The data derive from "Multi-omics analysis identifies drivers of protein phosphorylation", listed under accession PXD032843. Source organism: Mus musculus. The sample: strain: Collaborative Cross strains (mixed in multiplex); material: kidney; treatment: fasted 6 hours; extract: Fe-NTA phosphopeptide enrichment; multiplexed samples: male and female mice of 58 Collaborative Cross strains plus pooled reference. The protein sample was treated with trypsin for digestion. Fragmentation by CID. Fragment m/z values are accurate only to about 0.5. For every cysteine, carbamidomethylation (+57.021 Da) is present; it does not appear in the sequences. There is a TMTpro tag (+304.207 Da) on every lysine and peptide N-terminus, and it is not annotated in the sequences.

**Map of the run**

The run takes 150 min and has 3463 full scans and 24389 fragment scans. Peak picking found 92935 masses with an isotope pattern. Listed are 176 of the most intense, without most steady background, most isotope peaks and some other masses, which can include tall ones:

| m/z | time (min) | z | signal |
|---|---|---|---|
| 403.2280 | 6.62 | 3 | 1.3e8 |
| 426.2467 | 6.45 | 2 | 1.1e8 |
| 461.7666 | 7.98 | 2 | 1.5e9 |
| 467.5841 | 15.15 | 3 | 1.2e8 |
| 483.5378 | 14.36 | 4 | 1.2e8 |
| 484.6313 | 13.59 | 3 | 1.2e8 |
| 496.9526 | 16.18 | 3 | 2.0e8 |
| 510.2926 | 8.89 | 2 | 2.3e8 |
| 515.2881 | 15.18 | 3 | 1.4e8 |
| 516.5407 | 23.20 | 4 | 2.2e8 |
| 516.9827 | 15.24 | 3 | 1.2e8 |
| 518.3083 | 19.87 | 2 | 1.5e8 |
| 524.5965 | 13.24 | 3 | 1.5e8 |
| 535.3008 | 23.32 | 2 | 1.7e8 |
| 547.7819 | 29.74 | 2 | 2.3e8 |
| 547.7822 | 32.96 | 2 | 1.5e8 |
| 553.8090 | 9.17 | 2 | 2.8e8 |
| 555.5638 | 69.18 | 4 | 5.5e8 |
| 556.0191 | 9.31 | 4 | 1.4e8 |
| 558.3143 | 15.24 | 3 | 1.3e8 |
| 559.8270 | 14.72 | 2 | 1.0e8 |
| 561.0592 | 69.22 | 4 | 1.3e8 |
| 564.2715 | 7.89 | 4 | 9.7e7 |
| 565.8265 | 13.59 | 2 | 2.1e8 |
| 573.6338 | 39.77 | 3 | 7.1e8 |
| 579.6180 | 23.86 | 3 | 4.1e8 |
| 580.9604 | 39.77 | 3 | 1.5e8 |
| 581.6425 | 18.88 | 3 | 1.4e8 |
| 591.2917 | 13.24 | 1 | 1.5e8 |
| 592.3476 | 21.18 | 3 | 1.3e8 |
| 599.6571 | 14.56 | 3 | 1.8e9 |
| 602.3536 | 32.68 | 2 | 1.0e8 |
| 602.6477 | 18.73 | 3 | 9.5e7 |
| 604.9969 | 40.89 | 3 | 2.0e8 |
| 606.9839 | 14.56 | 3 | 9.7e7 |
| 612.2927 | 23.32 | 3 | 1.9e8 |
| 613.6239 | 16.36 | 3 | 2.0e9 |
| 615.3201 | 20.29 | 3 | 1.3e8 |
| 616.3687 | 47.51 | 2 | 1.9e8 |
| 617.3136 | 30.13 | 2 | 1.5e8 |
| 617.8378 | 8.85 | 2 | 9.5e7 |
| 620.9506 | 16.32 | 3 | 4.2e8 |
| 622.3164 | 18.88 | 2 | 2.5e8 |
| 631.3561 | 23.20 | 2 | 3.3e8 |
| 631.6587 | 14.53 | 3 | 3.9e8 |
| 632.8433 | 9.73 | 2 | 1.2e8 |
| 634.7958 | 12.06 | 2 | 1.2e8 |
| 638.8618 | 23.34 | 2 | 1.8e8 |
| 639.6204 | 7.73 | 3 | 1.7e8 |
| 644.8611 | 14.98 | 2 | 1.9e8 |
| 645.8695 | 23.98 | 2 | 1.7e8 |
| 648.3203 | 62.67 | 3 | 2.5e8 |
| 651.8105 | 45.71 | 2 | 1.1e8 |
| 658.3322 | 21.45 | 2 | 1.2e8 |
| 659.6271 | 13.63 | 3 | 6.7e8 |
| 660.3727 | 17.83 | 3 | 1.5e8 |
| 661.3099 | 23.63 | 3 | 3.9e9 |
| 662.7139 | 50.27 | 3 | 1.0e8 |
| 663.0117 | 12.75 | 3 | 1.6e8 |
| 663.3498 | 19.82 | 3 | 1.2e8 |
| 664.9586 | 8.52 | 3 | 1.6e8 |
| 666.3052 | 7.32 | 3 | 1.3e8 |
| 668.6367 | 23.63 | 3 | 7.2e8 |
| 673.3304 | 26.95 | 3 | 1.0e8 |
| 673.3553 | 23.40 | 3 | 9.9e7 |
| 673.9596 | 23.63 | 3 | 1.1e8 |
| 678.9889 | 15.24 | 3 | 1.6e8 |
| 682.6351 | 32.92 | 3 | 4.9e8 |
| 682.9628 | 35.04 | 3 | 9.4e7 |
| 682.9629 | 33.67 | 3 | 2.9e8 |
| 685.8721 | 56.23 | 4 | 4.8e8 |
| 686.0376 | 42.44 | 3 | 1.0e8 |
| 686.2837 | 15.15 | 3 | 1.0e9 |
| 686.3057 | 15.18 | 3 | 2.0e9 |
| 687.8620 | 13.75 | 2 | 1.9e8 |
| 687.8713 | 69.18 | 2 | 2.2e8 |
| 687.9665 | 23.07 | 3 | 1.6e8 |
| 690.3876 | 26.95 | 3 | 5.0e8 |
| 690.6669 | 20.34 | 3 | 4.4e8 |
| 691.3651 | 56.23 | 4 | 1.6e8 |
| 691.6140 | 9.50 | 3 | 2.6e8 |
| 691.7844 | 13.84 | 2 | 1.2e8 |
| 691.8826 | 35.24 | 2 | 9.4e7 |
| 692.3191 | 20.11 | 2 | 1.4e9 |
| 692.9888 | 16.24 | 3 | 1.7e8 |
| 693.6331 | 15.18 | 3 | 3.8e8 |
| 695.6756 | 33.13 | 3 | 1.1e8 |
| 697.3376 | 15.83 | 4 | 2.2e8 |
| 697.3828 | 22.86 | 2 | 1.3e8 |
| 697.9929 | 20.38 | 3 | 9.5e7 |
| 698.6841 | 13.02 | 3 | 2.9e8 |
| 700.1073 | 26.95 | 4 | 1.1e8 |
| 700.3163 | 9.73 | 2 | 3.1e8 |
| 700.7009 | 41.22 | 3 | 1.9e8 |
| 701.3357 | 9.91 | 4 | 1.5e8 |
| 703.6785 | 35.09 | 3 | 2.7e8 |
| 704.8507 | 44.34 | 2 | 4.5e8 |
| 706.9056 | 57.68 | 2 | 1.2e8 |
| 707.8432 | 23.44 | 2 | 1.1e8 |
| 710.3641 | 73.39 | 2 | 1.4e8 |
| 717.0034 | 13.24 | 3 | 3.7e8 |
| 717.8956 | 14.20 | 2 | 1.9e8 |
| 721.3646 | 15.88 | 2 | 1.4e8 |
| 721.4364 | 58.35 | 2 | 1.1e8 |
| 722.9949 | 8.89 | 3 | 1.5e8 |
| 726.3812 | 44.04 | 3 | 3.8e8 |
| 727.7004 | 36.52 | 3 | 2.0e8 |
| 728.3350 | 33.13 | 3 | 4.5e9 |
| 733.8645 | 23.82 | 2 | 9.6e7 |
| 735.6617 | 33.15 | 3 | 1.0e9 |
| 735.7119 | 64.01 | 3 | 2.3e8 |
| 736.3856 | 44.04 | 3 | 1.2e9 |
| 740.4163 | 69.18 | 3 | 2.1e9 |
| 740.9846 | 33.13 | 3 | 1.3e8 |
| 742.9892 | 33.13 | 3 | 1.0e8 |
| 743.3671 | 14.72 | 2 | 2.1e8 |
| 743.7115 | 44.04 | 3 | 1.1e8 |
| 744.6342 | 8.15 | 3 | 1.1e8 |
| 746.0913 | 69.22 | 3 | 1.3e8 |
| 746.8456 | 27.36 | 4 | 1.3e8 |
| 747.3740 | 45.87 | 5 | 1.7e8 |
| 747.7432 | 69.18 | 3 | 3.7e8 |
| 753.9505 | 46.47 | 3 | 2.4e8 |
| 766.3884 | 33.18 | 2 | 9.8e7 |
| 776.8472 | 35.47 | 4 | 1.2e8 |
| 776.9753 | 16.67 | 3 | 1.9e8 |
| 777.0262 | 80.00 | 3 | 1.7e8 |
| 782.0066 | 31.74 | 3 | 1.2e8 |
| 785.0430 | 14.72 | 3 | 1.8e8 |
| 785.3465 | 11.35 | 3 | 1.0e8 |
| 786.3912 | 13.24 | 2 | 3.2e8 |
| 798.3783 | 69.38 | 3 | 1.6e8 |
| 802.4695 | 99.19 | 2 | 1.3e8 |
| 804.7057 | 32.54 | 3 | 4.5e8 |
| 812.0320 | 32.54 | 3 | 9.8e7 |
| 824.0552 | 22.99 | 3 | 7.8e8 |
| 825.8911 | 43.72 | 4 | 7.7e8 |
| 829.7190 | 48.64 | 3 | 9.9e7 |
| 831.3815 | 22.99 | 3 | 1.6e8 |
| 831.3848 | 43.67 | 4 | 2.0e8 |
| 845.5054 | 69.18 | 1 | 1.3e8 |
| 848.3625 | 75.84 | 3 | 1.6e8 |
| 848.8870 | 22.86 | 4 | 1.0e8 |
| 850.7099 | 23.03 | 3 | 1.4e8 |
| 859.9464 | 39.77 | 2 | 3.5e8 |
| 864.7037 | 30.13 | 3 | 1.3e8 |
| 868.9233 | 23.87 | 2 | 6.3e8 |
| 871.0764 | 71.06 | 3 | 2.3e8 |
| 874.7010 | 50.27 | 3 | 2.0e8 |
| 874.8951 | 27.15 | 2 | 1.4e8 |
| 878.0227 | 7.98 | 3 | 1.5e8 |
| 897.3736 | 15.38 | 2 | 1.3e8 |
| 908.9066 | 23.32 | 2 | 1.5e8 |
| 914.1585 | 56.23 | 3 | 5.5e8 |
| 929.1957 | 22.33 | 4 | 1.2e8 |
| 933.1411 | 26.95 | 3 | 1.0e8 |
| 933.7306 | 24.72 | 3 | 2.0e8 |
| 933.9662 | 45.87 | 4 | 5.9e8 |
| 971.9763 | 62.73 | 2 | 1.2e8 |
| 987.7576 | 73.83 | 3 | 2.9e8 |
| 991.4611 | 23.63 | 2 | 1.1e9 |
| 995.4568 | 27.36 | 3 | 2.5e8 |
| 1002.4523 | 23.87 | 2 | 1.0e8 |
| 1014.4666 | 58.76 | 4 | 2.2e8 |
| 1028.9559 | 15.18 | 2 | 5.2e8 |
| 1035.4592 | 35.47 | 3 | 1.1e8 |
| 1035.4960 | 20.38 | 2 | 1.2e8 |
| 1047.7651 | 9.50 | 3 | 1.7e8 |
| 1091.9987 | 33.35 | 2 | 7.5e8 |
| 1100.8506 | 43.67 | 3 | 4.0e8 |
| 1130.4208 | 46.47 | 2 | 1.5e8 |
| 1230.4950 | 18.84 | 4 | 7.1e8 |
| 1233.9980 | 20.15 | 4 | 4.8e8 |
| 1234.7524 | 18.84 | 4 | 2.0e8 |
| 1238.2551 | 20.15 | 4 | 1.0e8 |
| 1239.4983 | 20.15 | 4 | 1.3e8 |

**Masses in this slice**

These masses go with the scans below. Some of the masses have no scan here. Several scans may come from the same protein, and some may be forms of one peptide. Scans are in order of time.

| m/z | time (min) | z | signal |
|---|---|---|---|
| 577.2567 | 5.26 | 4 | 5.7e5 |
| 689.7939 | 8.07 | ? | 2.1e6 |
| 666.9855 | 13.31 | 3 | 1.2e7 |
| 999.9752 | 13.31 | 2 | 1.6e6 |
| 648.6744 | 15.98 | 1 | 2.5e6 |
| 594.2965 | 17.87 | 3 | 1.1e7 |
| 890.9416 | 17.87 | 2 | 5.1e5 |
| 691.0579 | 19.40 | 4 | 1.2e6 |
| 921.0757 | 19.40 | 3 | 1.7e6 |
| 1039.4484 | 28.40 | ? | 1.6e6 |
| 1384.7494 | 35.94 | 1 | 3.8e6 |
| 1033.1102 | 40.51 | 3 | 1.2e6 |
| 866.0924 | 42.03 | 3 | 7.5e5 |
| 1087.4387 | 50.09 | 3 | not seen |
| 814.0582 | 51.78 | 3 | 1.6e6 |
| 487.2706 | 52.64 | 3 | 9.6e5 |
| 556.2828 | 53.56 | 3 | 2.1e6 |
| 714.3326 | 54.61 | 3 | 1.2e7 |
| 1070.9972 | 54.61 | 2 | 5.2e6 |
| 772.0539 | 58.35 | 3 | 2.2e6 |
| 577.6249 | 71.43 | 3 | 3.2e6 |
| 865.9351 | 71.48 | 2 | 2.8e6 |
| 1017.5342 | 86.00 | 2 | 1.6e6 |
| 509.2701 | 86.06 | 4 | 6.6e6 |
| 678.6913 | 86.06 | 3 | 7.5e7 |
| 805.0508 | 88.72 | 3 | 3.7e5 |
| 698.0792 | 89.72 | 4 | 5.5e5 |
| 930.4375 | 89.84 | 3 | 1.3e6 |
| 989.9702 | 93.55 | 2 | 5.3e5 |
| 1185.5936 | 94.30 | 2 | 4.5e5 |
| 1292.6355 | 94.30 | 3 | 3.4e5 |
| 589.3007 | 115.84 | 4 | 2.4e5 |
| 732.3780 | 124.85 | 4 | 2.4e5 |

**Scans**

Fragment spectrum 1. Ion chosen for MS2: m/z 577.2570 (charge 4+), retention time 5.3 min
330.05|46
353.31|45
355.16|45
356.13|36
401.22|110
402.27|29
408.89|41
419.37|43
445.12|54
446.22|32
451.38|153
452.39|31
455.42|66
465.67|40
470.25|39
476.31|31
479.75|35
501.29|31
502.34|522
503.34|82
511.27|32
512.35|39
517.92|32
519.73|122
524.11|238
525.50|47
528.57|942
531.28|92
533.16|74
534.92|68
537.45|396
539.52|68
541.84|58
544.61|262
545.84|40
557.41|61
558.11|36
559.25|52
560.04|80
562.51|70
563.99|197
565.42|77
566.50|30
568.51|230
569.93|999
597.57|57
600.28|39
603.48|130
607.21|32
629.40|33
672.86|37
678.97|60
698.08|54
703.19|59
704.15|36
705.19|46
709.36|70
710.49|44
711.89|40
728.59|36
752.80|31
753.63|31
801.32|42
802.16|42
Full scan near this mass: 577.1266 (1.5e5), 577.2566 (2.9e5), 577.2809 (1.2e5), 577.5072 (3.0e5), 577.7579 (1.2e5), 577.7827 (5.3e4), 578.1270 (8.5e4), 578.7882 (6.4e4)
Leading candidate: NT[Phospho]PSQHSHSIQHS[Phospho]PER
Estimated probability: 70%
Other possibilities: NTPS[Phospho]QHSHSIQHS[Phospho]PER, probability 20%; NTPSQHSHS[Phospho]IQHS[Phospho]PER, probability 5%
The doubt is over which residue is modified.
Source protein: Bcl-2-associated transcription factor 1 (Bclaf1, Q8K019)
Ion assignments (first sequence): y3 at 401.22, y3 iso1 at 402.27, y4-H3PO4 at 470.25, b7-H3PO4^2 at 519.73, y13^3 at 537.45, y14^3 at 569.93, b2 at 600.28, b13-H3PO4^3 at 603.48, y5-H3PO4 at 607.21, y5 at 705.19

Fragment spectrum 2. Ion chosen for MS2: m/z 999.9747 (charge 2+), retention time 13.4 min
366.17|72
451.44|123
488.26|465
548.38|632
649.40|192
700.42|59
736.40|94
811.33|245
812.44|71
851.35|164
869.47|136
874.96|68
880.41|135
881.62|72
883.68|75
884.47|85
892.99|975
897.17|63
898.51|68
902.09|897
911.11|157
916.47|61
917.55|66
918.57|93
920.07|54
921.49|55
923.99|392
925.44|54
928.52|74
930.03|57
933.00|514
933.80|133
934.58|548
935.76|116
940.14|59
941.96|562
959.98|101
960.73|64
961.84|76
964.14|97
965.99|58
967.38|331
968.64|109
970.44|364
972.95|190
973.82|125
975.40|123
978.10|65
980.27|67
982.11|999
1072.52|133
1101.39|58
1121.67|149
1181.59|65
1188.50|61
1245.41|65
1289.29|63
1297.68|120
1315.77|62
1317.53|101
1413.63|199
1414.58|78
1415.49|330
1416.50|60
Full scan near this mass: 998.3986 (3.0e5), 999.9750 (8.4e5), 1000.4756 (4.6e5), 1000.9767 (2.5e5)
Leading candidate: NS[Phospho]PQSS[Phospho]PTSTPK
Estimated probability: 95%
Other possibilities: nothing close
Source protein: Influenza virus NS1A-binding protein homolog (Ivns1abp, Q920Q8)
Ion assignments: y1 at 451.44, b2-H3PO4 at 488.26, y2 at 548.38, y3 at 649.40, y4 at 736.40, b4 at 811.33, b4 iso1 at 812.44, b5-H2O at 880.41, b5 at 898.51, y6-H2O at 916.47, y6-NH3 at 917.55, y6 at 934.58, y6 iso1 at 935.76, b6-H3PO4 at 967.38, y7 at 1101.39, y8 at 1188.50, b8-H2O at 1245.41, y10-H3PO4 at 1315.77, y10 at 1413.63, y10 iso1 at 1414.58

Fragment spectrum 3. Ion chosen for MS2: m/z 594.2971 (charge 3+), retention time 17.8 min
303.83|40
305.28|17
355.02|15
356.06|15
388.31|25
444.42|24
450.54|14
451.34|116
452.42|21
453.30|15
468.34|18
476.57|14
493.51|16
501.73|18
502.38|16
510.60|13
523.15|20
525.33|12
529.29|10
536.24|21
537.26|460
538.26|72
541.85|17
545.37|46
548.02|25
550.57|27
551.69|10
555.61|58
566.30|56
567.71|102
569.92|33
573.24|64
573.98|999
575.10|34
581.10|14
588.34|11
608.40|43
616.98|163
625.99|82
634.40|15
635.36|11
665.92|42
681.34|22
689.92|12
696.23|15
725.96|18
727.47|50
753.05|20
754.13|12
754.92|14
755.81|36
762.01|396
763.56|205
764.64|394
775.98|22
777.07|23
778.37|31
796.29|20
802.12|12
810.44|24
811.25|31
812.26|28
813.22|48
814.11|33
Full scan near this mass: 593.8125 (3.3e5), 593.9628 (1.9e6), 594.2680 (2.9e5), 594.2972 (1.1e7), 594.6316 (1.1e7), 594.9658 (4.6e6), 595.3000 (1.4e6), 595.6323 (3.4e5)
Leading candidate: YS[Phospho]PPRDDDK
Estimated probability: 99%
Other possibilities: nothing close
Source protein: E3 ubiquitin-protein ligase TRIP12 (Trip12, G5E870)
Ion assignments: b5-H3PO4^2 at 444.42, y1 at 451.34, y1 iso1 at 452.42, b2-H3PO4 at 537.26, b2-H3PO4 iso1 at 538.26, y2 at 566.30, y7^2 at 573.98, b8-H3PO4^2 at 616.98, b8^2 at 665.92, y3 at 681.34, y4 at 796.29

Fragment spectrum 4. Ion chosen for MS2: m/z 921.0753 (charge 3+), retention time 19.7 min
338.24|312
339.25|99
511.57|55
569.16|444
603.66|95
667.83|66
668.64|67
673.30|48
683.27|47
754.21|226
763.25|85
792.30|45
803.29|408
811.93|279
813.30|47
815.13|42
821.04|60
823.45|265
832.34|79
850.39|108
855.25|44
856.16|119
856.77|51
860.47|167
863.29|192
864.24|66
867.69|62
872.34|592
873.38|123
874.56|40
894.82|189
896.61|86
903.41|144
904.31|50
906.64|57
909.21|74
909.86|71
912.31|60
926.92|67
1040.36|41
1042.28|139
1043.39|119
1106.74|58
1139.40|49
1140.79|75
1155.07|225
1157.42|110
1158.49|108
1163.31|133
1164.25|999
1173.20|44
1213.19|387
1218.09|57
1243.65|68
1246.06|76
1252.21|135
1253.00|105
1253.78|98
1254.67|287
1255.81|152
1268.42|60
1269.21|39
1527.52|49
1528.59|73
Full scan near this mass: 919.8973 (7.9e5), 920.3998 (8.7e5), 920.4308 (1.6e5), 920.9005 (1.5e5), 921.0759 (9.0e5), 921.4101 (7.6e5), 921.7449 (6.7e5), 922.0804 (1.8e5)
Leading candidate: KFHDS[Phospho]EGDDTEETEDYR
Estimated probability: 99%
Other possibilities: nothing close
Source protein: Bcl-2-associated transcription factor 1 (Bclaf1, Q8K019)
Ion assignments: y2 at 338.24, b4^2 at 569.16, b5-H3PO4^2 at 603.66, b6-H3PO4^2 at 667.83, y5 at 683.27, b8-H3PO4^2 at 754.21, b8^2 at 803.29, y13^2 at 813.30, b9^2 at 860.47, b16^3 at 863.29, b11-H3PO4^2 at 926.92, y8 at 1042.28, y9-H2O at 1139.40, b14^2 at 1155.07, y9 at 1157.42, b15-H3PO4^2 at 1163.31, y13-H3PO4 at 1527.52

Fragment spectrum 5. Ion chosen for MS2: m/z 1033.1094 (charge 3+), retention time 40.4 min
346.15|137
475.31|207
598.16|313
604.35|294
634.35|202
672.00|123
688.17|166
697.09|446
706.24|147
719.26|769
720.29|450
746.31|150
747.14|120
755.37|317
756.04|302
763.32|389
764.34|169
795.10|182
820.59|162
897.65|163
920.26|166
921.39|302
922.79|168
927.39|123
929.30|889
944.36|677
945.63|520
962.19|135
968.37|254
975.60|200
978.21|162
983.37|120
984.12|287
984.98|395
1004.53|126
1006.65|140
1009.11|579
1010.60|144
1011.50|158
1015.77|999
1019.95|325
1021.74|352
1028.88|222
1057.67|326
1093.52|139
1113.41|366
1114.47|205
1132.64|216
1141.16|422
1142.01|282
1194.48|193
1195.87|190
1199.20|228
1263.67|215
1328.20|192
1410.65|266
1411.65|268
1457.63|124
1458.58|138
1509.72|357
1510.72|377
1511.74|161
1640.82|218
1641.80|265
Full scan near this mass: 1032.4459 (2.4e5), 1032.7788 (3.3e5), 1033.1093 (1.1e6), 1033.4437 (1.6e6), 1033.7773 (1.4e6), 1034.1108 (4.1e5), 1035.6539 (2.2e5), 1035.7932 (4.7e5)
Leading candidate: DTLEGTGDTSEVMDTQAGS[Phospho]VDEENGR
Estimated probability: 98%
Other possibilities: nothing close
Source protein: Set1/Ash2 histone methyltransferase complex subunit ASH2 (Ash2l, Q91X20)
Ion assignments: y3 at 346.15, y4 at 475.31, y5 at 604.35, b3 at 634.35, y12^2 at 672.00, y6 at 719.26, y6 iso1 at 720.29, b4 at 763.32, b4 iso1 at 764.34, y14^2 at 795.10, b6 at 921.39, b15^2 at 929.30, y9-H3PO4 at 944.36, y8-NH3 at 968.37, b16-H2O^2 at 984.12, y19-H3PO4^2 at 1011.50, b17^2 at 1028.88, b8 at 1093.52, y10 at 1113.41, y10 iso1 at 1114.47, b9 at 1194.48, b11 at 1410.65, b11 iso1 at 1411.65, y13 at 1457.63, y13 iso1 at 1458.58, b12 at 1509.72, b12 iso1 at 1510.72, b13 at 1640.82, b13 iso1 at 1641.80

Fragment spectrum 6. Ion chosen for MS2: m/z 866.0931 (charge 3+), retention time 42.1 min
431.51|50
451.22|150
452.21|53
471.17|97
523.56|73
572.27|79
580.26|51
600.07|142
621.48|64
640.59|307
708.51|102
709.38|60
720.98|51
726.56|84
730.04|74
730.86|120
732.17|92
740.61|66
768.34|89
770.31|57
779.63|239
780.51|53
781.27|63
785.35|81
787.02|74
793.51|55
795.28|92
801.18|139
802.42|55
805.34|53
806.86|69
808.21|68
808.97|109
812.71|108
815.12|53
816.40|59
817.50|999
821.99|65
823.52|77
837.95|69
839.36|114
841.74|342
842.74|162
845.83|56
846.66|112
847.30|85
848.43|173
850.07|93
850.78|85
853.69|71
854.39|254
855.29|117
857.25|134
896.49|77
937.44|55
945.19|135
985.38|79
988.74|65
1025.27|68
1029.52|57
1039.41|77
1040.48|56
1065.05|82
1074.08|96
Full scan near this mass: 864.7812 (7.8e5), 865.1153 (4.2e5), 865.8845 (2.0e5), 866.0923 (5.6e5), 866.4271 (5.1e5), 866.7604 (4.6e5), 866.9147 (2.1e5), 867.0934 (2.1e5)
Leading candidate: RS[Phospho]PTDSDVSLDSEDSGLK
Estimated probability: 70%
Other possibilities: RSPTDS[Phospho]DVSLDSEDSGLK, probability 15%; RSPT[Phospho]DSDVSLDSEDSGLK, probability 5%
The doubt is over which residue is modified.
Source protein: Isoform 2 of Synaptopodin (Synpo, Q8CC35-2) (or a close relative)
Ion assignments (first sequence): y1 at 451.22, y1 iso1 at 452.21, b5^2 at 471.17, b7-H3PO4^2 at 523.56, y3 at 621.48, y4 at 708.51, y4 iso1 at 709.38, b11^2 at 779.63, y12^2 at 785.35, y5 at 823.52, b14^2 at 945.19, y7 at 1039.41, y7 iso1 at 1040.48

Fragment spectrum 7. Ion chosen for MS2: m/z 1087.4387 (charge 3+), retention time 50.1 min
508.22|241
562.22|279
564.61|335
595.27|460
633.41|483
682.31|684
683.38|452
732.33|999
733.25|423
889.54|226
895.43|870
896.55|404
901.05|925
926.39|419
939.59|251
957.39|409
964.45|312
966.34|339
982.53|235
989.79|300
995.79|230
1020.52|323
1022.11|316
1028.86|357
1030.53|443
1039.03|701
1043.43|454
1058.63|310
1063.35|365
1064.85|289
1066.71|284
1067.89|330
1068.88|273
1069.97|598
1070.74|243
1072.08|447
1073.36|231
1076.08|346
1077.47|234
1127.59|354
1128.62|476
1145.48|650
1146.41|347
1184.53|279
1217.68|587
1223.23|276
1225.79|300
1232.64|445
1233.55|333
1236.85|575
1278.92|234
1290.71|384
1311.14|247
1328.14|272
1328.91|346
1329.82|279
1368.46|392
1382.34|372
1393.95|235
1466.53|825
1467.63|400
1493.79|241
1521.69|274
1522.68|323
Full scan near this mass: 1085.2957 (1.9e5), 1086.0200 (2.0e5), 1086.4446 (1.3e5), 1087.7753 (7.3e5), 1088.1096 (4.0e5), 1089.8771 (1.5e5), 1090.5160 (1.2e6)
Leading candidate: SAVAVYSYSCEGSEDES[Phospho]EDESSFEGR
Estimated probability: 60%
Other possibilities: SAVAVYSYSCEGS[Phospho]EDESEDESSFEGR, probability 35%
The doubt is over which residue is modified.
Source protein: Alpha-ketoglutarate-dependent dioxygenase FTO (Fto, Q8BGW1)
Ion assignments (first sequence): y4 at 508.22, b3 at 562.22, y5 at 595.27, b4 at 633.41, y6 at 682.31, b6 at 895.43, b6 iso1 at 896.55, y8 at 926.39, b7 at 982.53, y18^2 at 1058.63, b8-H2O at 1127.59, b19^2 at 1225.79, b9 at 1232.64, b9 iso1 at 1233.55, b22-H3PO4^2 at 1328.14, y12 at 1466.53, y12 iso1 at 1467.63, a11 at 1493.79, b11 at 1521.69, b11 iso1 at 1522.68

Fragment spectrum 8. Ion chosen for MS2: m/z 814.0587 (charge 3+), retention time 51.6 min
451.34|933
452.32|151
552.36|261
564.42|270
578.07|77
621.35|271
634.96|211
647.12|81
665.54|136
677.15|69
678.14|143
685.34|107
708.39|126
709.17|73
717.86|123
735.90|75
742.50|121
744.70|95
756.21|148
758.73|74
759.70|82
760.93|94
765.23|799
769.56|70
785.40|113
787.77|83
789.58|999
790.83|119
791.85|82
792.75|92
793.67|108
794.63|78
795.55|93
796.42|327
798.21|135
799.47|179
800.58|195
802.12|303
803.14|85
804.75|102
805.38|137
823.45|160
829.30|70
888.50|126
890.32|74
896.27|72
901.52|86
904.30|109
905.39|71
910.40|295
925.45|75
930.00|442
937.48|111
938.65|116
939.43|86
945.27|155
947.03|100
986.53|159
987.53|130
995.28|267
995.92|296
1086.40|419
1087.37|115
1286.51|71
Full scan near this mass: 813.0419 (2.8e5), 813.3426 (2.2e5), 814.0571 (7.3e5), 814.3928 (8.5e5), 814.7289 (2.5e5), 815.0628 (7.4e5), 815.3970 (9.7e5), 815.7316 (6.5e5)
Leading candidate: S[Phospho]PTDSDVSLDSEDSGLK
Estimated probability: 55%
Other possibilities: SPT[Phospho]DSDVSLDSEDSGLK, probability 20%; SPTDS[Phospho]DVSLDSEDSGLK, probability 15%
The doubt is over which residue is modified.
Source protein: Isoform 2 of Synaptopodin (Synpo, Q8CC35-2) (or a close relative)
Ion assignments (first sequence): y1 at 451.34, y1 iso1 at 452.32, y2 at 564.42, y3 at 621.35, y10^2 at 678.14, y4 at 708.39, b11-H2O^2 at 735.90, b11^2 at 744.70, b4 or y12^2 at 785.40, y5 at 823.45, b15-H3PO4^2 at 890.32, b14-H2O^2 at 901.52, b14^2 at 910.40, b15-H2O^2 at 930.00, b16-H2O^2 at 986.53, b16^2 at 995.92, b7 at 1086.40, b7 iso1 at 1087.37, b9 at 1286.51

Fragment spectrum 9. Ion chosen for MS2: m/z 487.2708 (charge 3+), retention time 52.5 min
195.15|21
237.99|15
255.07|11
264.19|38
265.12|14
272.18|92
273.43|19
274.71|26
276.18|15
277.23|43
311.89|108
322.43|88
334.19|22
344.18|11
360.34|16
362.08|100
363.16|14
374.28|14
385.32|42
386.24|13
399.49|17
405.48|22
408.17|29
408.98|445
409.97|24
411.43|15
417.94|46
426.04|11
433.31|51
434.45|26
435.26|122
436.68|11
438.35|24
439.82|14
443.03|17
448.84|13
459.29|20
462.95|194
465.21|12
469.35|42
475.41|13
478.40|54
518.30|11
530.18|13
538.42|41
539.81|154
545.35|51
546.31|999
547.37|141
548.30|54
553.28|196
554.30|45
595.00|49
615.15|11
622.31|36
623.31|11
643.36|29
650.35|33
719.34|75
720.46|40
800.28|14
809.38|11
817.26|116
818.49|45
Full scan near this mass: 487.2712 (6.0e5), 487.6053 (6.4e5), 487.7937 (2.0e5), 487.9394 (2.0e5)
Leading candidate: AGLPPS[Phospho]PALPR
Estimated probability: 99%
Other possibilities: nothing close
Source protein: Isoform 2 of Synaptopodin (Synpo, Q8CC35-2) (or a close relative)
Ion assignments: y2 at 272.18, y5^2 at 277.23, y6-H3PO4^2 at 311.89, b4^2 at 322.43, y3 at 385.32, y3 iso1 at 386.24, y7^2 or y8-H3PO4^2 at 408.98, b2 at 433.31, y4-H2O at 438.35, b8^2 at 538.42, b3 at 546.31, b3 iso1 at 547.37, y5 at 553.28, y5 iso1 at 554.30, y6-H3PO4 at 622.31, y6-H3PO4 iso1 at 623.31, y7-H3PO4 at 719.34, y7 at 817.26

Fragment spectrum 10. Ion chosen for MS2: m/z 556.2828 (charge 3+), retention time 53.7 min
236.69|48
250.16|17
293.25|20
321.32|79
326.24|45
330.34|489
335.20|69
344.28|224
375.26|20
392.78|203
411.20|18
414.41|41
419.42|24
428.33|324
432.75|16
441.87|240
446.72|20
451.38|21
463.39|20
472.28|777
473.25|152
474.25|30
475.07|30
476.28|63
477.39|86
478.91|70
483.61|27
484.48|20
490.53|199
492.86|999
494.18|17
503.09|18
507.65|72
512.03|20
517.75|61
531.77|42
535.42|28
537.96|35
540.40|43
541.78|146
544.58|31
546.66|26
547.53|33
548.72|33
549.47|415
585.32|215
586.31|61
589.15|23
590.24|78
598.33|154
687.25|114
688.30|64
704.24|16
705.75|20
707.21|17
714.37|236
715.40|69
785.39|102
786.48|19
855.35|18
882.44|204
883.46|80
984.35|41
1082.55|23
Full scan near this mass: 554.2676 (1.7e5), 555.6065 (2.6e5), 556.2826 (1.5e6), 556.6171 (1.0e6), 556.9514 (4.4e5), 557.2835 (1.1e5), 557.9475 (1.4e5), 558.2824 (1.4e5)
Leading candidate: SES[Phospho]PPAELPSLR
Estimated probability: 95%
Other possibilities: nothing close
Source protein: E3 ubiquitin-protein ligase TRIP12 (Trip12, G5E870)
Ion assignments: y4^2 at 236.69, y5^2 at 293.25, b4-H3PO4^2 at 344.28, y3 at 375.26, b6-H3PO4^2 at 428.33, y8^2 at 441.87, y4 at 472.28, y4 iso1 at 473.25, b6^2 at 477.39, y9^2 at 490.53, b7-H3PO4^2 at 492.86, b7^2 at 541.78, b8-H3PO4^2 at 549.47, y5 at 585.32, y5 iso1 at 586.31, b3-H3PO4 at 590.24, b8^2 at 598.33, b4-H3PO4 at 687.25, y6 at 714.37, y6 iso1 at 715.40, y7 or b4 at 785.39, b6-H3PO4 at 855.35, y8 or b5 at 882.44, b7 at 1082.55

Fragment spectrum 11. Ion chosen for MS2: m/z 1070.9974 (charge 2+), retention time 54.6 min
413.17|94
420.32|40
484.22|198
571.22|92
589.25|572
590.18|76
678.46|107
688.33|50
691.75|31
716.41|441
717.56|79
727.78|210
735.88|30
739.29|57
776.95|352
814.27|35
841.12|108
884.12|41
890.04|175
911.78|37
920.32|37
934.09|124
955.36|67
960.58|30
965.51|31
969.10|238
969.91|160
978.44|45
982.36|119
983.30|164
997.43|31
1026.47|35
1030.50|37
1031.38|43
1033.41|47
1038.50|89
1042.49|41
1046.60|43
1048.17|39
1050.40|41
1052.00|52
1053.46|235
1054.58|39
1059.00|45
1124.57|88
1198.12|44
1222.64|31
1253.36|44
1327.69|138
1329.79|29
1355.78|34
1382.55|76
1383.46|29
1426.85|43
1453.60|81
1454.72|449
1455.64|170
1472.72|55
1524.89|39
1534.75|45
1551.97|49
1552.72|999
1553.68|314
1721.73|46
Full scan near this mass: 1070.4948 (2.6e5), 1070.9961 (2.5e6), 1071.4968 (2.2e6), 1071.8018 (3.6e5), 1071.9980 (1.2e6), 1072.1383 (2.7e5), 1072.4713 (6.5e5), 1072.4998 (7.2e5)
Leading candidate: DRAS[Phospho]PAAAEEAVPEWAS
Estimated probability: 99%
Other possibilities: nothing close
Source protein: Isoform 2 of Synaptopodin (Synpo, Q8CC35-2) (or a close relative)
Ion assignments: b1 at 420.32, y5-H2O at 571.22, y5 at 589.25, y5 iso1 at 590.18, b11-H3PO4^2 at 678.46, y6 at 688.33, b4-H3PO4 at 716.41, b4-H3PO4 iso1 at 717.56, b12-H3PO4^2 or b11^2 at 727.78, b4 at 814.27, b14-H3PO4^2 at 841.12, b14^2 at 890.04, b15-H3PO4^2 at 934.09, b6-NH3 at 965.51, b6 at 982.36, b8-H3PO4 at 1026.47, b7 at 1053.46, b7 iso1 at 1054.58, b8 at 1124.57, y13 at 1327.69, b11-H3PO4 at 1355.78, b10 at 1382.55, b10 iso1 at 1383.46, b11 at 1453.60, b12-H3PO4 at 1454.72, b12-H3PO4 iso1 at 1455.64, b12-H2O at 1534.75, b13-H3PO4 at 1551.97, b12 at 1552.72, b12 iso1 at 1553.68, y16 at 1721.73

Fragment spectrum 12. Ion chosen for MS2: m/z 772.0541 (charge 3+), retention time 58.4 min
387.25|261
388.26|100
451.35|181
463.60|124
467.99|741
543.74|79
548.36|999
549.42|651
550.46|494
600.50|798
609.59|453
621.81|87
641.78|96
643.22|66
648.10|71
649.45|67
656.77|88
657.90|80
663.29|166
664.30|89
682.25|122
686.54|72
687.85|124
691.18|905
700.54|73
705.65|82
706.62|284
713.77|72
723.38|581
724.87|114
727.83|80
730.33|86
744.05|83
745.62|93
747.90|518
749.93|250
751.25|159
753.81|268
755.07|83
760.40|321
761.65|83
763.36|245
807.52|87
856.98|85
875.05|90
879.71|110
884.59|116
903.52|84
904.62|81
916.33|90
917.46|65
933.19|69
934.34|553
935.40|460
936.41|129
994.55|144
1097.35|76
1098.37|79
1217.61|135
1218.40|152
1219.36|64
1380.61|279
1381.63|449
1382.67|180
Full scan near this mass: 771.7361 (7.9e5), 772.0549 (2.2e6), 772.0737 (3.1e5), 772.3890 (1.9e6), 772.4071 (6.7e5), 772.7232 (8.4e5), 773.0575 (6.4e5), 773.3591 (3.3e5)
Leading candidate: S[Phospho]PPSYSTLYPSSDPK
Estimated probability: 50%
Other possibilities: SPPS[Phospho]YSTLYPSSDPK, probability 20%; SPPSYS[Phospho]TLYPSSDPK, probability 20%; SPPSY[Phospho]STLYPSSDPK, probability 5%
The doubt is over which residue is modified.
Source protein: Isoform 2 of Synaptopodin (Synpo, Q8CC35-2) (or a close relative)
Ion assignments (first sequence): y1 at 451.35, y6^2 at 467.99, b7-H2O^2 at 543.74, y2 at 548.36, b8-H2O^2 at 600.50, b8^2 at 609.59, b9-H3PO4^2 at 641.78, y9^2 at 656.77, y3 at 663.29, y3 iso1 at 664.30, b9^2 at 691.18, b10-H2O^2 at 730.33, b13-H2O^2 at 875.05, b5 at 916.33, y6 at 934.34, y7 at 1097.35, b8 at 1217.61, b9 at 1380.61

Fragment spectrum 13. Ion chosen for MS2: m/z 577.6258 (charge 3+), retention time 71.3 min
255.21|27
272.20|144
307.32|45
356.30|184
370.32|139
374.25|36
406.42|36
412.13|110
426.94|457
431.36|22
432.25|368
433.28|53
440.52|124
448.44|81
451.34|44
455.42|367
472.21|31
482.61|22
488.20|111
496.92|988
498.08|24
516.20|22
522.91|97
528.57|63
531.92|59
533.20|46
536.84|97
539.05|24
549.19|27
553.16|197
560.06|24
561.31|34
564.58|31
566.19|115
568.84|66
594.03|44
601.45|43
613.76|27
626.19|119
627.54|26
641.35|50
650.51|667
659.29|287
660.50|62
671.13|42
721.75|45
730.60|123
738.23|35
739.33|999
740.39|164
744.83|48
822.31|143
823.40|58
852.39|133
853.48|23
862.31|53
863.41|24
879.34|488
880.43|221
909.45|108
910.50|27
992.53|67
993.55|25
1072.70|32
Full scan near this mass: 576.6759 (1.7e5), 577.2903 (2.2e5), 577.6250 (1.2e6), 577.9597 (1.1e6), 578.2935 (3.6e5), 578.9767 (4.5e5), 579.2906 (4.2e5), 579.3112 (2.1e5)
Leading candidate: S[Phospho]PGILGYNICPR
Estimated probability: 99%
Other possibilities: nothing close
Source protein: Isoform 2 of Synaptopodin (Synpo, Q8CC35-2) (or a close relative)
Ion assignments: y2 at 272.20, b4^2 at 370.32, y6^2 at 412.13, b5^2 at 426.94, y3 at 432.25, y3 iso1 at 433.28, y7^2 at 440.52, b6^2 at 455.42, b1 at 472.21, b7-H3PO4^2 or y8-NH3^2 at 488.20, y8^2 at 496.92, b7^2 at 536.84, y9^2 at 553.16, b9-H3PO4^2 at 601.45, b3 at 626.19, b9^2 at 650.51, y5 at 659.29, b10^2 at 730.60, b4 at 739.33, b4 iso1 at 740.39, y6 at 822.31, y6 iso1 at 823.40, b5 at 852.39, b5 iso1 at 853.48, y7-NH3 at 862.31, y7-NH3 iso1 at 863.41, y7 at 879.34, y7 iso1 at 880.43, b6 at 909.45, b6 iso1 at 910.50, y8 at 992.53, y8 iso1 at 993.55

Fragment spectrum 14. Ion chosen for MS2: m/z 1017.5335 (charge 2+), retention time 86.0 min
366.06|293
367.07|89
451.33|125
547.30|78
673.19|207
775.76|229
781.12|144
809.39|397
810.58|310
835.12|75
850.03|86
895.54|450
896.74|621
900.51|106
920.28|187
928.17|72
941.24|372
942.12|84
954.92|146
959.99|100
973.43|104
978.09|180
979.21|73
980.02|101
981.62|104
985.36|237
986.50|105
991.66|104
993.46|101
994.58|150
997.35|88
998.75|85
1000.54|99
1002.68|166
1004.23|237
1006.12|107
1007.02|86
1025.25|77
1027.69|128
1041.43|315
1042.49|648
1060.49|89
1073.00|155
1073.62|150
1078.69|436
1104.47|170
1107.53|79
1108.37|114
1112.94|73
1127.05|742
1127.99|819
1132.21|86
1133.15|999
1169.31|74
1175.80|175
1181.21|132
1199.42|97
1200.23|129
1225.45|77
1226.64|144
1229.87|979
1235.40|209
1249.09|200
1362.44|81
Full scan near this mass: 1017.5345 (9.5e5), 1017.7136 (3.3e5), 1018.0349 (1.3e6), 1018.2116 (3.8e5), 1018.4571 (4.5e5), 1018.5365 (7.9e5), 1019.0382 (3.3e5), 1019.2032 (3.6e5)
Leading candidate: ELFDYS[Phospho]PPLHK
Estimated probability: 95%
Other possibilities: nothing close
Source protein: Bcl-2-associated transcription factor 1 (Bclaf1, Q8K019)
Ion assignments: y1 at 451.33, b2 at 547.30, b4 at 809.39, y5 at 895.54, b6-H3PO4 at 1041.43, y7 at 1225.45

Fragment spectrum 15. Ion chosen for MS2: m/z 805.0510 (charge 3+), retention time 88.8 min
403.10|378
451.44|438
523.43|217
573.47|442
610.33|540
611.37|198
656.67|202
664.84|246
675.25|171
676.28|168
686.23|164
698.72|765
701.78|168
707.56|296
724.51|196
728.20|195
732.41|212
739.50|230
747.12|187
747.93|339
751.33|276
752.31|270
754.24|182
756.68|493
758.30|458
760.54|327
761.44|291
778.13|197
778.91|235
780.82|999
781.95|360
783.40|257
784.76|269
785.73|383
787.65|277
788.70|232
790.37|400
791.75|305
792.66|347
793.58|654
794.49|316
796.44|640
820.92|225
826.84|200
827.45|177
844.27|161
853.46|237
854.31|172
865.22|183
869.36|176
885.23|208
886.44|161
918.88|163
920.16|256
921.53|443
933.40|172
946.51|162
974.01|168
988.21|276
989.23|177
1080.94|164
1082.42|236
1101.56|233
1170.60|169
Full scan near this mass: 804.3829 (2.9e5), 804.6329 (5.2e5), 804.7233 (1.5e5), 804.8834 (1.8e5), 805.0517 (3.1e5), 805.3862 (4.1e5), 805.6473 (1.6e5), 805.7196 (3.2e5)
Leading candidate: TFGPPPSLS[Phospho]PGAFSYSSSSR
Estimated probability: 85%
Other possibilities: nothing close
Source protein: Peripherin (Prph, P15331)
Ion assignments: y5 at 523.43, y11^2 at 573.47, b3 at 610.33, b3 iso1 at 611.37, y12^2 at 656.67, y6 at 686.23, y14^2 or y15-H3PO4^2 at 756.68, b13^2 at 820.92, b8 at 1101.56, b9-H3PO4 at 1170.60

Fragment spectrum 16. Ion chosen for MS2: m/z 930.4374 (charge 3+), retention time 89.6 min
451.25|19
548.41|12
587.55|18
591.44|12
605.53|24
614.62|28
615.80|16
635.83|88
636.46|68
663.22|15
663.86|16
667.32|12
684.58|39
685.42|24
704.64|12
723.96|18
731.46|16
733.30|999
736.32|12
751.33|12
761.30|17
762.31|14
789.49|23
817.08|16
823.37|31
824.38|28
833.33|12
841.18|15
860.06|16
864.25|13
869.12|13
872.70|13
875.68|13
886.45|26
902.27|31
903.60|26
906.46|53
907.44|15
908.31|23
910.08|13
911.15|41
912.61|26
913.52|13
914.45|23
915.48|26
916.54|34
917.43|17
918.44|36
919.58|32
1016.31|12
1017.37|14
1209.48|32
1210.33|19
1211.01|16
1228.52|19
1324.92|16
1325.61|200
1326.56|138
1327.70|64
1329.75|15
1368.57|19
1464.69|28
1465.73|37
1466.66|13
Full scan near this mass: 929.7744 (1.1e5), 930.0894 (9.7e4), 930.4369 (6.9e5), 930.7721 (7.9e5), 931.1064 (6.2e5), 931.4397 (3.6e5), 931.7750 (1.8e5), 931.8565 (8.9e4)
Leading candidate: GSSMSS[Phospho]PPPLPPPPPMSPSWSER
Estimated probability: 70%
Other possibilities: GSSMS[Phospho]SPPPLPPPPPMSPSWSER, probability 20%
The doubt is over which residue is modified.
Source protein: Isoform 2 of Synaptopodin (Synpo, Q8CC35-2) (or a close relative)
Ion assignments (first sequence): y11^2 at 635.83, y12^2 at 684.58, y13^2 at 733.30, y14^2 at 789.49, b6-H3PO4 at 823.37, y16^2 at 886.45, b10 at 1325.61, b10 iso1 at 1326.56, y13 at 1464.69

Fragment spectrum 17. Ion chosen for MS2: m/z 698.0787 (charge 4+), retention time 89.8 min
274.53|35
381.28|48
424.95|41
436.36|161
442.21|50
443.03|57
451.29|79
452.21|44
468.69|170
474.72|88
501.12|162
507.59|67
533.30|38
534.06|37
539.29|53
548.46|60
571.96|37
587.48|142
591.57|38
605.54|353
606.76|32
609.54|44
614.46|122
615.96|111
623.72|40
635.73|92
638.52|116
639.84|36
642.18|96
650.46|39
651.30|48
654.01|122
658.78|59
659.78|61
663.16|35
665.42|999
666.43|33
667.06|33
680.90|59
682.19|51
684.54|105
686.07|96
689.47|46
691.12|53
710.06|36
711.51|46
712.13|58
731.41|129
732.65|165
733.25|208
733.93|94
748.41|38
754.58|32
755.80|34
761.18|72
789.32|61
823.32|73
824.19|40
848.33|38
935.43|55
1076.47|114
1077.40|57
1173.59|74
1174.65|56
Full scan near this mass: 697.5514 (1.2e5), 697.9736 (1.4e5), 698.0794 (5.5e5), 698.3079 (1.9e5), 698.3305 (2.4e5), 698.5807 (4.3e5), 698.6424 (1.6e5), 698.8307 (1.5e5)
Leading candidate: GSSMSS[Phospho]PPPLPPPPPMSPSWSER
Estimated probability: 80%
Other possibilities: GSSMS[Phospho]SPPPLPPPPPMSPSWSER, probability 5%
The doubt is over which residue is modified.
Source protein: Isoform 2 of Synaptopodin (Synpo, Q8CC35-2) (or a close relative)
Ion assignments (first sequence): y10^2 at 587.48, b10-H3PO4^2 at 614.46, y11^2 at 635.73, y12^2 at 684.54, b12-H3PO4^2 at 711.51, y13^2 at 733.25, b6-H3PO4 at 823.32, b6-H3PO4 iso1 at 824.19, y7 at 848.33, y9 at 1076.47, y9 iso1 at 1077.40, y10 at 1173.59, y10 iso1 at 1174.65

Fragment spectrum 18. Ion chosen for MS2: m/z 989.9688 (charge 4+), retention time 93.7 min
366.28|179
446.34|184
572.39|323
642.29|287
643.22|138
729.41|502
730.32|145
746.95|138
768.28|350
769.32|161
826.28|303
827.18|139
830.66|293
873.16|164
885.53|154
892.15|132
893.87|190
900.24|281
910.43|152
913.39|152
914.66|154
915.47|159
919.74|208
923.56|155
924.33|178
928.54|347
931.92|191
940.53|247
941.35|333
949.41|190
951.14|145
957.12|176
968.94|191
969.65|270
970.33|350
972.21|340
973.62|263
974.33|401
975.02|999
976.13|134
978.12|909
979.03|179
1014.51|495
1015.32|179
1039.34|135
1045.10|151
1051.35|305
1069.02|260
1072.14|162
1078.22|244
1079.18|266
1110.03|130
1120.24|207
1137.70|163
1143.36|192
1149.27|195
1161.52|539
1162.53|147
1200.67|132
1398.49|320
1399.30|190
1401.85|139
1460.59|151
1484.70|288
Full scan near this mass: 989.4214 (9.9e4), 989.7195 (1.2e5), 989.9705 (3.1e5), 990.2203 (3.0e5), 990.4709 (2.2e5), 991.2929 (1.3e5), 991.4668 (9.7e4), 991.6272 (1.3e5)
Leading candidate: SS[Phospho]PGLYTAPVQDSLQPTAVS[Phospho]PTYSSDISPVSPSR with an M+1 precursor
Estimated probability: 30%
Other possibilities: SS[Phospho]PGLYTAPVQDSLQPTAVSPTYS[Phospho]SDISPVSPSR with an M+1 precursor, probability 5%; SS[Phospho]PGLYTAPVQDSLQPTAVSPTYSS[Phospho]DISPVSPSR with an M+1 precursor, probability 5%
The doubt is over which residue is modified.
Source protein: Isoform 2 of Synaptopodin (Synpo, Q8CC35-2) (or a close relative), if the peptide is right
Ion assignments (first sequence): y4 at 446.34, y6 at 642.29, y6 iso1 at 643.22, y7 at 729.41, y7 iso1 at 730.32, y14^2 at 746.95, b5 at 826.28, b5 iso1 at 827.18, y17^2 at 915.47, y9-NH3 at 940.53, y19^2 at 1014.51, b19^2 at 1149.27, b8 at 1161.52, b8 iso1 at 1162.53, y26^2 at 1398.49, y28^2 at 1484.70

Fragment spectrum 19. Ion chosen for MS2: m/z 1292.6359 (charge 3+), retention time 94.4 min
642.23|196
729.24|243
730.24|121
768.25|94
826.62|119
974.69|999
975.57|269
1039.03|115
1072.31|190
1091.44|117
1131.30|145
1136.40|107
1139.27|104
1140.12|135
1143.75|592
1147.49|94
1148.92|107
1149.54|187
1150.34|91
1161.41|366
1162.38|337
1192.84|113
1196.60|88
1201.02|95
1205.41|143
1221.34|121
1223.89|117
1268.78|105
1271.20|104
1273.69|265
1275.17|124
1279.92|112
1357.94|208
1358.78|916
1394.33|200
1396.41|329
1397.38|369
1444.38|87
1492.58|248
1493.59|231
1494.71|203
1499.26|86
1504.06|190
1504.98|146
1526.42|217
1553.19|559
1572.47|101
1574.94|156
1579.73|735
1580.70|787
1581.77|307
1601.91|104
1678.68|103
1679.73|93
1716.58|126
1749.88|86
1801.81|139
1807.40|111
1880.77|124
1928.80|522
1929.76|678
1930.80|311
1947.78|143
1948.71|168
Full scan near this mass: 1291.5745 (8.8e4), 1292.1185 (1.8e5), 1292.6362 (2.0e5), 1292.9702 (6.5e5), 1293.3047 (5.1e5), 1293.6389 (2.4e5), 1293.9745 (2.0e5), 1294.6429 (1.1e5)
Leading candidate: SS[Phospho]PGLYTAPVQDSLQPTAVSPTYSSDISPVSPSR
Estimated probability: 70%
Other possibilities: S[Phospho]SPGLYTAPVQDSLQPTAVSPTYSSDISPVSPSR, probability 10%; SSPGLY[Phospho]TAPVQDSLQPTAVSPTYSSDISPVSPSR, probability 5%
The doubt is over which residue is modified.
Source protein: Isoform 2 of Synaptopodin (Synpo, Q8CC35-2) (or a close relative)
Ion assignments (first sequence): y6 at 642.23, y7 at 729.24, y7 iso1 at 730.24, y19^2 at 974.69, b7-H2O at 1072.31, b19-H2O^2 at 1140.12, b20-H3PO4^2 at 1143.75, b19^2 at 1149.54, b8 at 1161.41, b8 iso1 at 1162.38, y26^2 at 1357.94, y28^2 at 1444.38, y14 at 1492.58, y14 iso1 at 1493.59, y15 at 1579.73, y15 iso1 at 1580.70, y16 at 1678.68, y16 iso1 at 1679.73, y17 at 1749.88, b15 at 1928.80, y19 at 1947.78, y19 iso1 at 1948.71

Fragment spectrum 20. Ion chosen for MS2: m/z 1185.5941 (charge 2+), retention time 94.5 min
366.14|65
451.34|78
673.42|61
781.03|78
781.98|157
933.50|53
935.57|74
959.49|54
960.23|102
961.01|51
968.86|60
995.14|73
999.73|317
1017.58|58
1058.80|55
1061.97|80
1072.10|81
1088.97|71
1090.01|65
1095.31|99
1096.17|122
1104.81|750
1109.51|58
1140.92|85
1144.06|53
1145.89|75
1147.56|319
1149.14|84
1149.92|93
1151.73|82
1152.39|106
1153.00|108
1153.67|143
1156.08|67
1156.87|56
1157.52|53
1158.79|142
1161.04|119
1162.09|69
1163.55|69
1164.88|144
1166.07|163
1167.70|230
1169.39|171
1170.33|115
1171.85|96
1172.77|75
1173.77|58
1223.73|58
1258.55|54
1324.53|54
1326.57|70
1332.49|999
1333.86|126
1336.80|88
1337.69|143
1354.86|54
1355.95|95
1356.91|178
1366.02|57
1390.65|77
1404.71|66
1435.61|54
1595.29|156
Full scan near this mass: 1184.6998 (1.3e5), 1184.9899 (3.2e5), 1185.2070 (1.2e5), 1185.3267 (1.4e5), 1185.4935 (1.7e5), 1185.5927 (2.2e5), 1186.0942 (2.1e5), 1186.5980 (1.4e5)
Leading candidate: SLS[Phospho]FEM[Oxidation]QPDELLEK
Estimated probability: 25%
Other possibilities: S[Phospho]LSFEM[Oxidation]QPDELLEK, probability 20%
The doubt is over which residue is modified.
Source protein: Influenza virus NS1A-binding protein homolog (Ivns1abp, Q920Q8), if the peptide is right
Ion assignments (first sequence): y1 at 451.34, y12^2 at 933.50, y5 at 935.57, b6 at 1095.31, y7 at 1147.56, b7 at 1223.73, y8-NH3 at 1258.55, b9-H3PO4 at 1337.69, y9-H2O at 1404.71, b9 at 1435.61

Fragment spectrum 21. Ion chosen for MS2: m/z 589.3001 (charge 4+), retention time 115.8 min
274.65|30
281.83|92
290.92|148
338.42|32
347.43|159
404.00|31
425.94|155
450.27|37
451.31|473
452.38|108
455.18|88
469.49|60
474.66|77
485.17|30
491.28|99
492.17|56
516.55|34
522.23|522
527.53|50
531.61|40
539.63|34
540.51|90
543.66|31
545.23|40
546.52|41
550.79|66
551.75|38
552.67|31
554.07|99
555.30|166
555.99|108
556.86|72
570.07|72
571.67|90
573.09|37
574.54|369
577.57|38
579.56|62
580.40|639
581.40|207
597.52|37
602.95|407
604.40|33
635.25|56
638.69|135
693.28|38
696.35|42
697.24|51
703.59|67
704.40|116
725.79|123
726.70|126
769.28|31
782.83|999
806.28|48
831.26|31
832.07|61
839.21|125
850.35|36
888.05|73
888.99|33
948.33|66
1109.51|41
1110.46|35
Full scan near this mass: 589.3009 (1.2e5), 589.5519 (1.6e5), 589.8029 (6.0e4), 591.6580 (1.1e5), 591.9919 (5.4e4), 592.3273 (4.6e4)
Leading candidate: SLS[Phospho]FEMQPDELLEK
Estimated probability: 60%
Other possibilities: S[Phospho]LSFEMQPDELLEK, probability 35%
The doubt is over which residue is modified.
Source protein: Influenza virus NS1A-binding protein homolog (Ivns1abp, Q920Q8)
Ion assignments (first sequence): y2^2 at 290.92, y3^2 at 347.43, b5-H3PO4^2 at 425.94, y1 at 451.31, y1 iso1 at 452.38, b6-H3PO4^2 at 491.28, b6^2 at 540.51, b7-H3PO4^2 at 555.30, y7^2 at 574.54, y2 at 580.40, y2 iso1 at 581.40, y8^2 at 638.69, b10-H3PO4^2 at 725.79, b11-H3PO4^2 at 782.83, b12-H3PO4^2 at 839.21, b5-H3PO4 at 850.35, b12^2 at 888.05, b5 at 948.33, b7-H3PO4 at 1109.51, b7-H3PO4 iso1 at 1110.46

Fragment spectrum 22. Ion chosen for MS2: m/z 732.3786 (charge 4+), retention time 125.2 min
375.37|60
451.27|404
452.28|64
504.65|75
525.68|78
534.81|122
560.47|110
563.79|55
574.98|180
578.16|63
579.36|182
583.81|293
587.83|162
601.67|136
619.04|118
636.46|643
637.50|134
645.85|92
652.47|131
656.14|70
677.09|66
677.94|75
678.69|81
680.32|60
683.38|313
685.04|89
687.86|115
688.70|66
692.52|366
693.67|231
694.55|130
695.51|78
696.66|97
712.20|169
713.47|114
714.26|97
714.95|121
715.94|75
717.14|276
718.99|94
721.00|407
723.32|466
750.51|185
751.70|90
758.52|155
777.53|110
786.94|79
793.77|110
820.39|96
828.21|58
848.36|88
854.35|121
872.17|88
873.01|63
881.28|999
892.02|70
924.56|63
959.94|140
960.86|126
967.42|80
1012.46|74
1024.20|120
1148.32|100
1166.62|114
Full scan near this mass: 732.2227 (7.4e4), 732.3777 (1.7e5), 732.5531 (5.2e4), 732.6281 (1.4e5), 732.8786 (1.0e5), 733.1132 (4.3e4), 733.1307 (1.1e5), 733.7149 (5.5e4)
Leading candidate: TNT[Phospho]FCGTPDYIAPEILLGQK
Estimated probability: 50%
Other possibilities: T[Phospho]NTFCGTPDYIAPEILLGQK, probability 45%
The doubt is over which residue is modified.
Source protein: Protein kinase C theta type (Prkcq, Q02111)
Ion assignments (first sequence): y4^2 at 375.37, y1 at 451.27, y1 iso1 at 452.28, y2 at 579.36, y3 at 636.46, y3 iso1 at 637.50, b3-H2O at 683.38, b4-H3PO4 at 750.51, b4-H3PO4 iso1 at 751.70, a4 at 820.39, b4 at 848.36, b12-H2O^2 at 854.35, y13^2 at 881.28, y15^2 at 959.94, b7 at 1166.62

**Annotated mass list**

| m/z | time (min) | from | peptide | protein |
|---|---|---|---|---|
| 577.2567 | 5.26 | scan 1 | NT[Phospho]PSQHSHSIQHS[Phospho]PER (site uncertain) | Bclaf1 |
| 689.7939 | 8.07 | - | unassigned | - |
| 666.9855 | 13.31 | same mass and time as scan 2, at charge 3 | NS[Phospho]PQSS[Phospho]PTSTPK | Ivns1abp |
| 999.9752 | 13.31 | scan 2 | NS[Phospho]PQSS[Phospho]PTSTPK | Ivns1abp |
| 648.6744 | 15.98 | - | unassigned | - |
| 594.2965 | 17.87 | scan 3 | YS[Phospho]PPRDDDK | Trip12 |
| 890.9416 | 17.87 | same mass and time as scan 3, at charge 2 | YS[Phospho]PPRDDDK | Trip12 |
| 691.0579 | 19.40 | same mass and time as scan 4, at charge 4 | KFHDS[Phospho]EGDDTEETEDYR | Bclaf1 |
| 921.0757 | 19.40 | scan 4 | KFHDS[Phospho]EGDDTEETEDYR | Bclaf1 |
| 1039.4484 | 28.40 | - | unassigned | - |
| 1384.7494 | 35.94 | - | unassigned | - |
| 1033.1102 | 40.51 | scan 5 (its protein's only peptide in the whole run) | DTLEGTGDTSEVMDTQAGS[Phospho]VDEENGR | Ash2l (rests on one peptide) |
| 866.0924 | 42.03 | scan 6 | RS[Phospho]PTDSDVSLDSEDSGLK (site uncertain) | Synpo (or a close relative) |
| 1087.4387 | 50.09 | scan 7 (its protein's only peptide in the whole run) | SAVAVYSYSCEGSEDES[Phospho]EDESSFEGR (site uncertain) | Fto (rests on one peptide) |
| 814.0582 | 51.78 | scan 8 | S[Phospho]PTDSDVSLDSEDSGLK (site uncertain) | Synpo (or a close relative) |
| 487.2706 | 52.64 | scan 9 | AGLPPS[Phospho]PALPR | Synpo (or a close relative) |
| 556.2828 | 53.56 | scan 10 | SES[Phospho]PPAELPSLR | Trip12 |
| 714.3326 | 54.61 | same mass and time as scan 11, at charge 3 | DRAS[Phospho]PAAAEEAVPEWAS | Synpo (or a close relative) |
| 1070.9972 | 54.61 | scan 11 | DRAS[Phospho]PAAAEEAVPEWAS | Synpo (or a close relative) |
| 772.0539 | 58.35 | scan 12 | S[Phospho]PPSYSTLYPSSDPK (site uncertain) | Synpo (or a close relative) |
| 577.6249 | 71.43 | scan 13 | S[Phospho]PGILGYNICPR | Synpo (or a close relative) |
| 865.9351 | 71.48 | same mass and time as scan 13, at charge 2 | S[Phospho]PGILGYNICPR | Synpo (or a close relative) |
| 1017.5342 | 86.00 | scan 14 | ELFDYS[Phospho]PPLHK | Bclaf1 |
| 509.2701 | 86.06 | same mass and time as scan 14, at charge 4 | ELFDYS[Phospho]PPLHK | Bclaf1 |
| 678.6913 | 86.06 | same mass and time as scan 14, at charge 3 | ELFDYS[Phospho]PPLHK | Bclaf1 |
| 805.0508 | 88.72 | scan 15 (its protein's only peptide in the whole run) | TFGPPPSLS[Phospho]PGAFSYSSSSR | Prph (rests on one peptide) |
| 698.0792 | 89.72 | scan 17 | GSSMSS[Phospho]PPPLPPPPPMSPSWSER (site uncertain) | Synpo (or a close relative) |
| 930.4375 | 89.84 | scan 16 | GSSMSS[Phospho]PPPLPPPPPMSPSWSER (site uncertain) | Synpo (or a close relative) |
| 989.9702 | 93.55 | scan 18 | SS[Phospho]PGLYTAPVQDSLQPTAVS[Phospho]PTYSSDISPVSPSR with an M+1 precursor (only a guess) | Synpo (or a close relative), if the peptide is right |
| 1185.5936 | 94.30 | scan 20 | SLS[Phospho]FEM[Oxidation]QPDELLEK (only a guess) | Ivns1abp, if the peptide is right |
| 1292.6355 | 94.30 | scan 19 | SS[Phospho]PGLYTAPVQDSLQPTAVSPTYSSDISPVSPSR (site uncertain) | Synpo (or a close relative) |
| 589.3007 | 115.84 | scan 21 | SLS[Phospho]FEMQPDELLEK (site uncertain) | Ivns1abp |
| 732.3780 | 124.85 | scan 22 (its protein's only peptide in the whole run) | TNT[Phospho]FCGTPDYIAPEILLGQK (site uncertain) | Prkcq (rests on one peptide) |

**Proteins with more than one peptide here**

- Scans 1, 4 and 14: 3 peptides of Bcl-2-associated transcription factor 1 (Bclaf1, Q8K019). These scans cover residues 255-270, 391-407 and 505-515 of its 919 residues.
- Scans 2 and 21: 2 peptides of Influenza virus NS1A-binding protein homolog (Ivns1abp, Q920Q8). These scans cover residues 321-332 and 336-349 of its 642 residues. Scan 20 may belong here too.
- Scans 3 and 10: 2 peptides of E3 ubiquitin-protein ligase TRIP12 (Trip12, G5E870). These scans cover residues 310-321 and 1048-1056 of its 2025 residues.
- Scans 6, 8, 9, 11, 12, 13, 16, 17 and 19: 8 peptides of Isoform 2 of Synaptopodin (Synpo, Q8CC35-2). These scans cover residues 328-342, 430-446, 610-620, 624-657, 718-740 and 851-880 of its 901 residues. Each could also come from a close relative. Scan 18 may belong here too.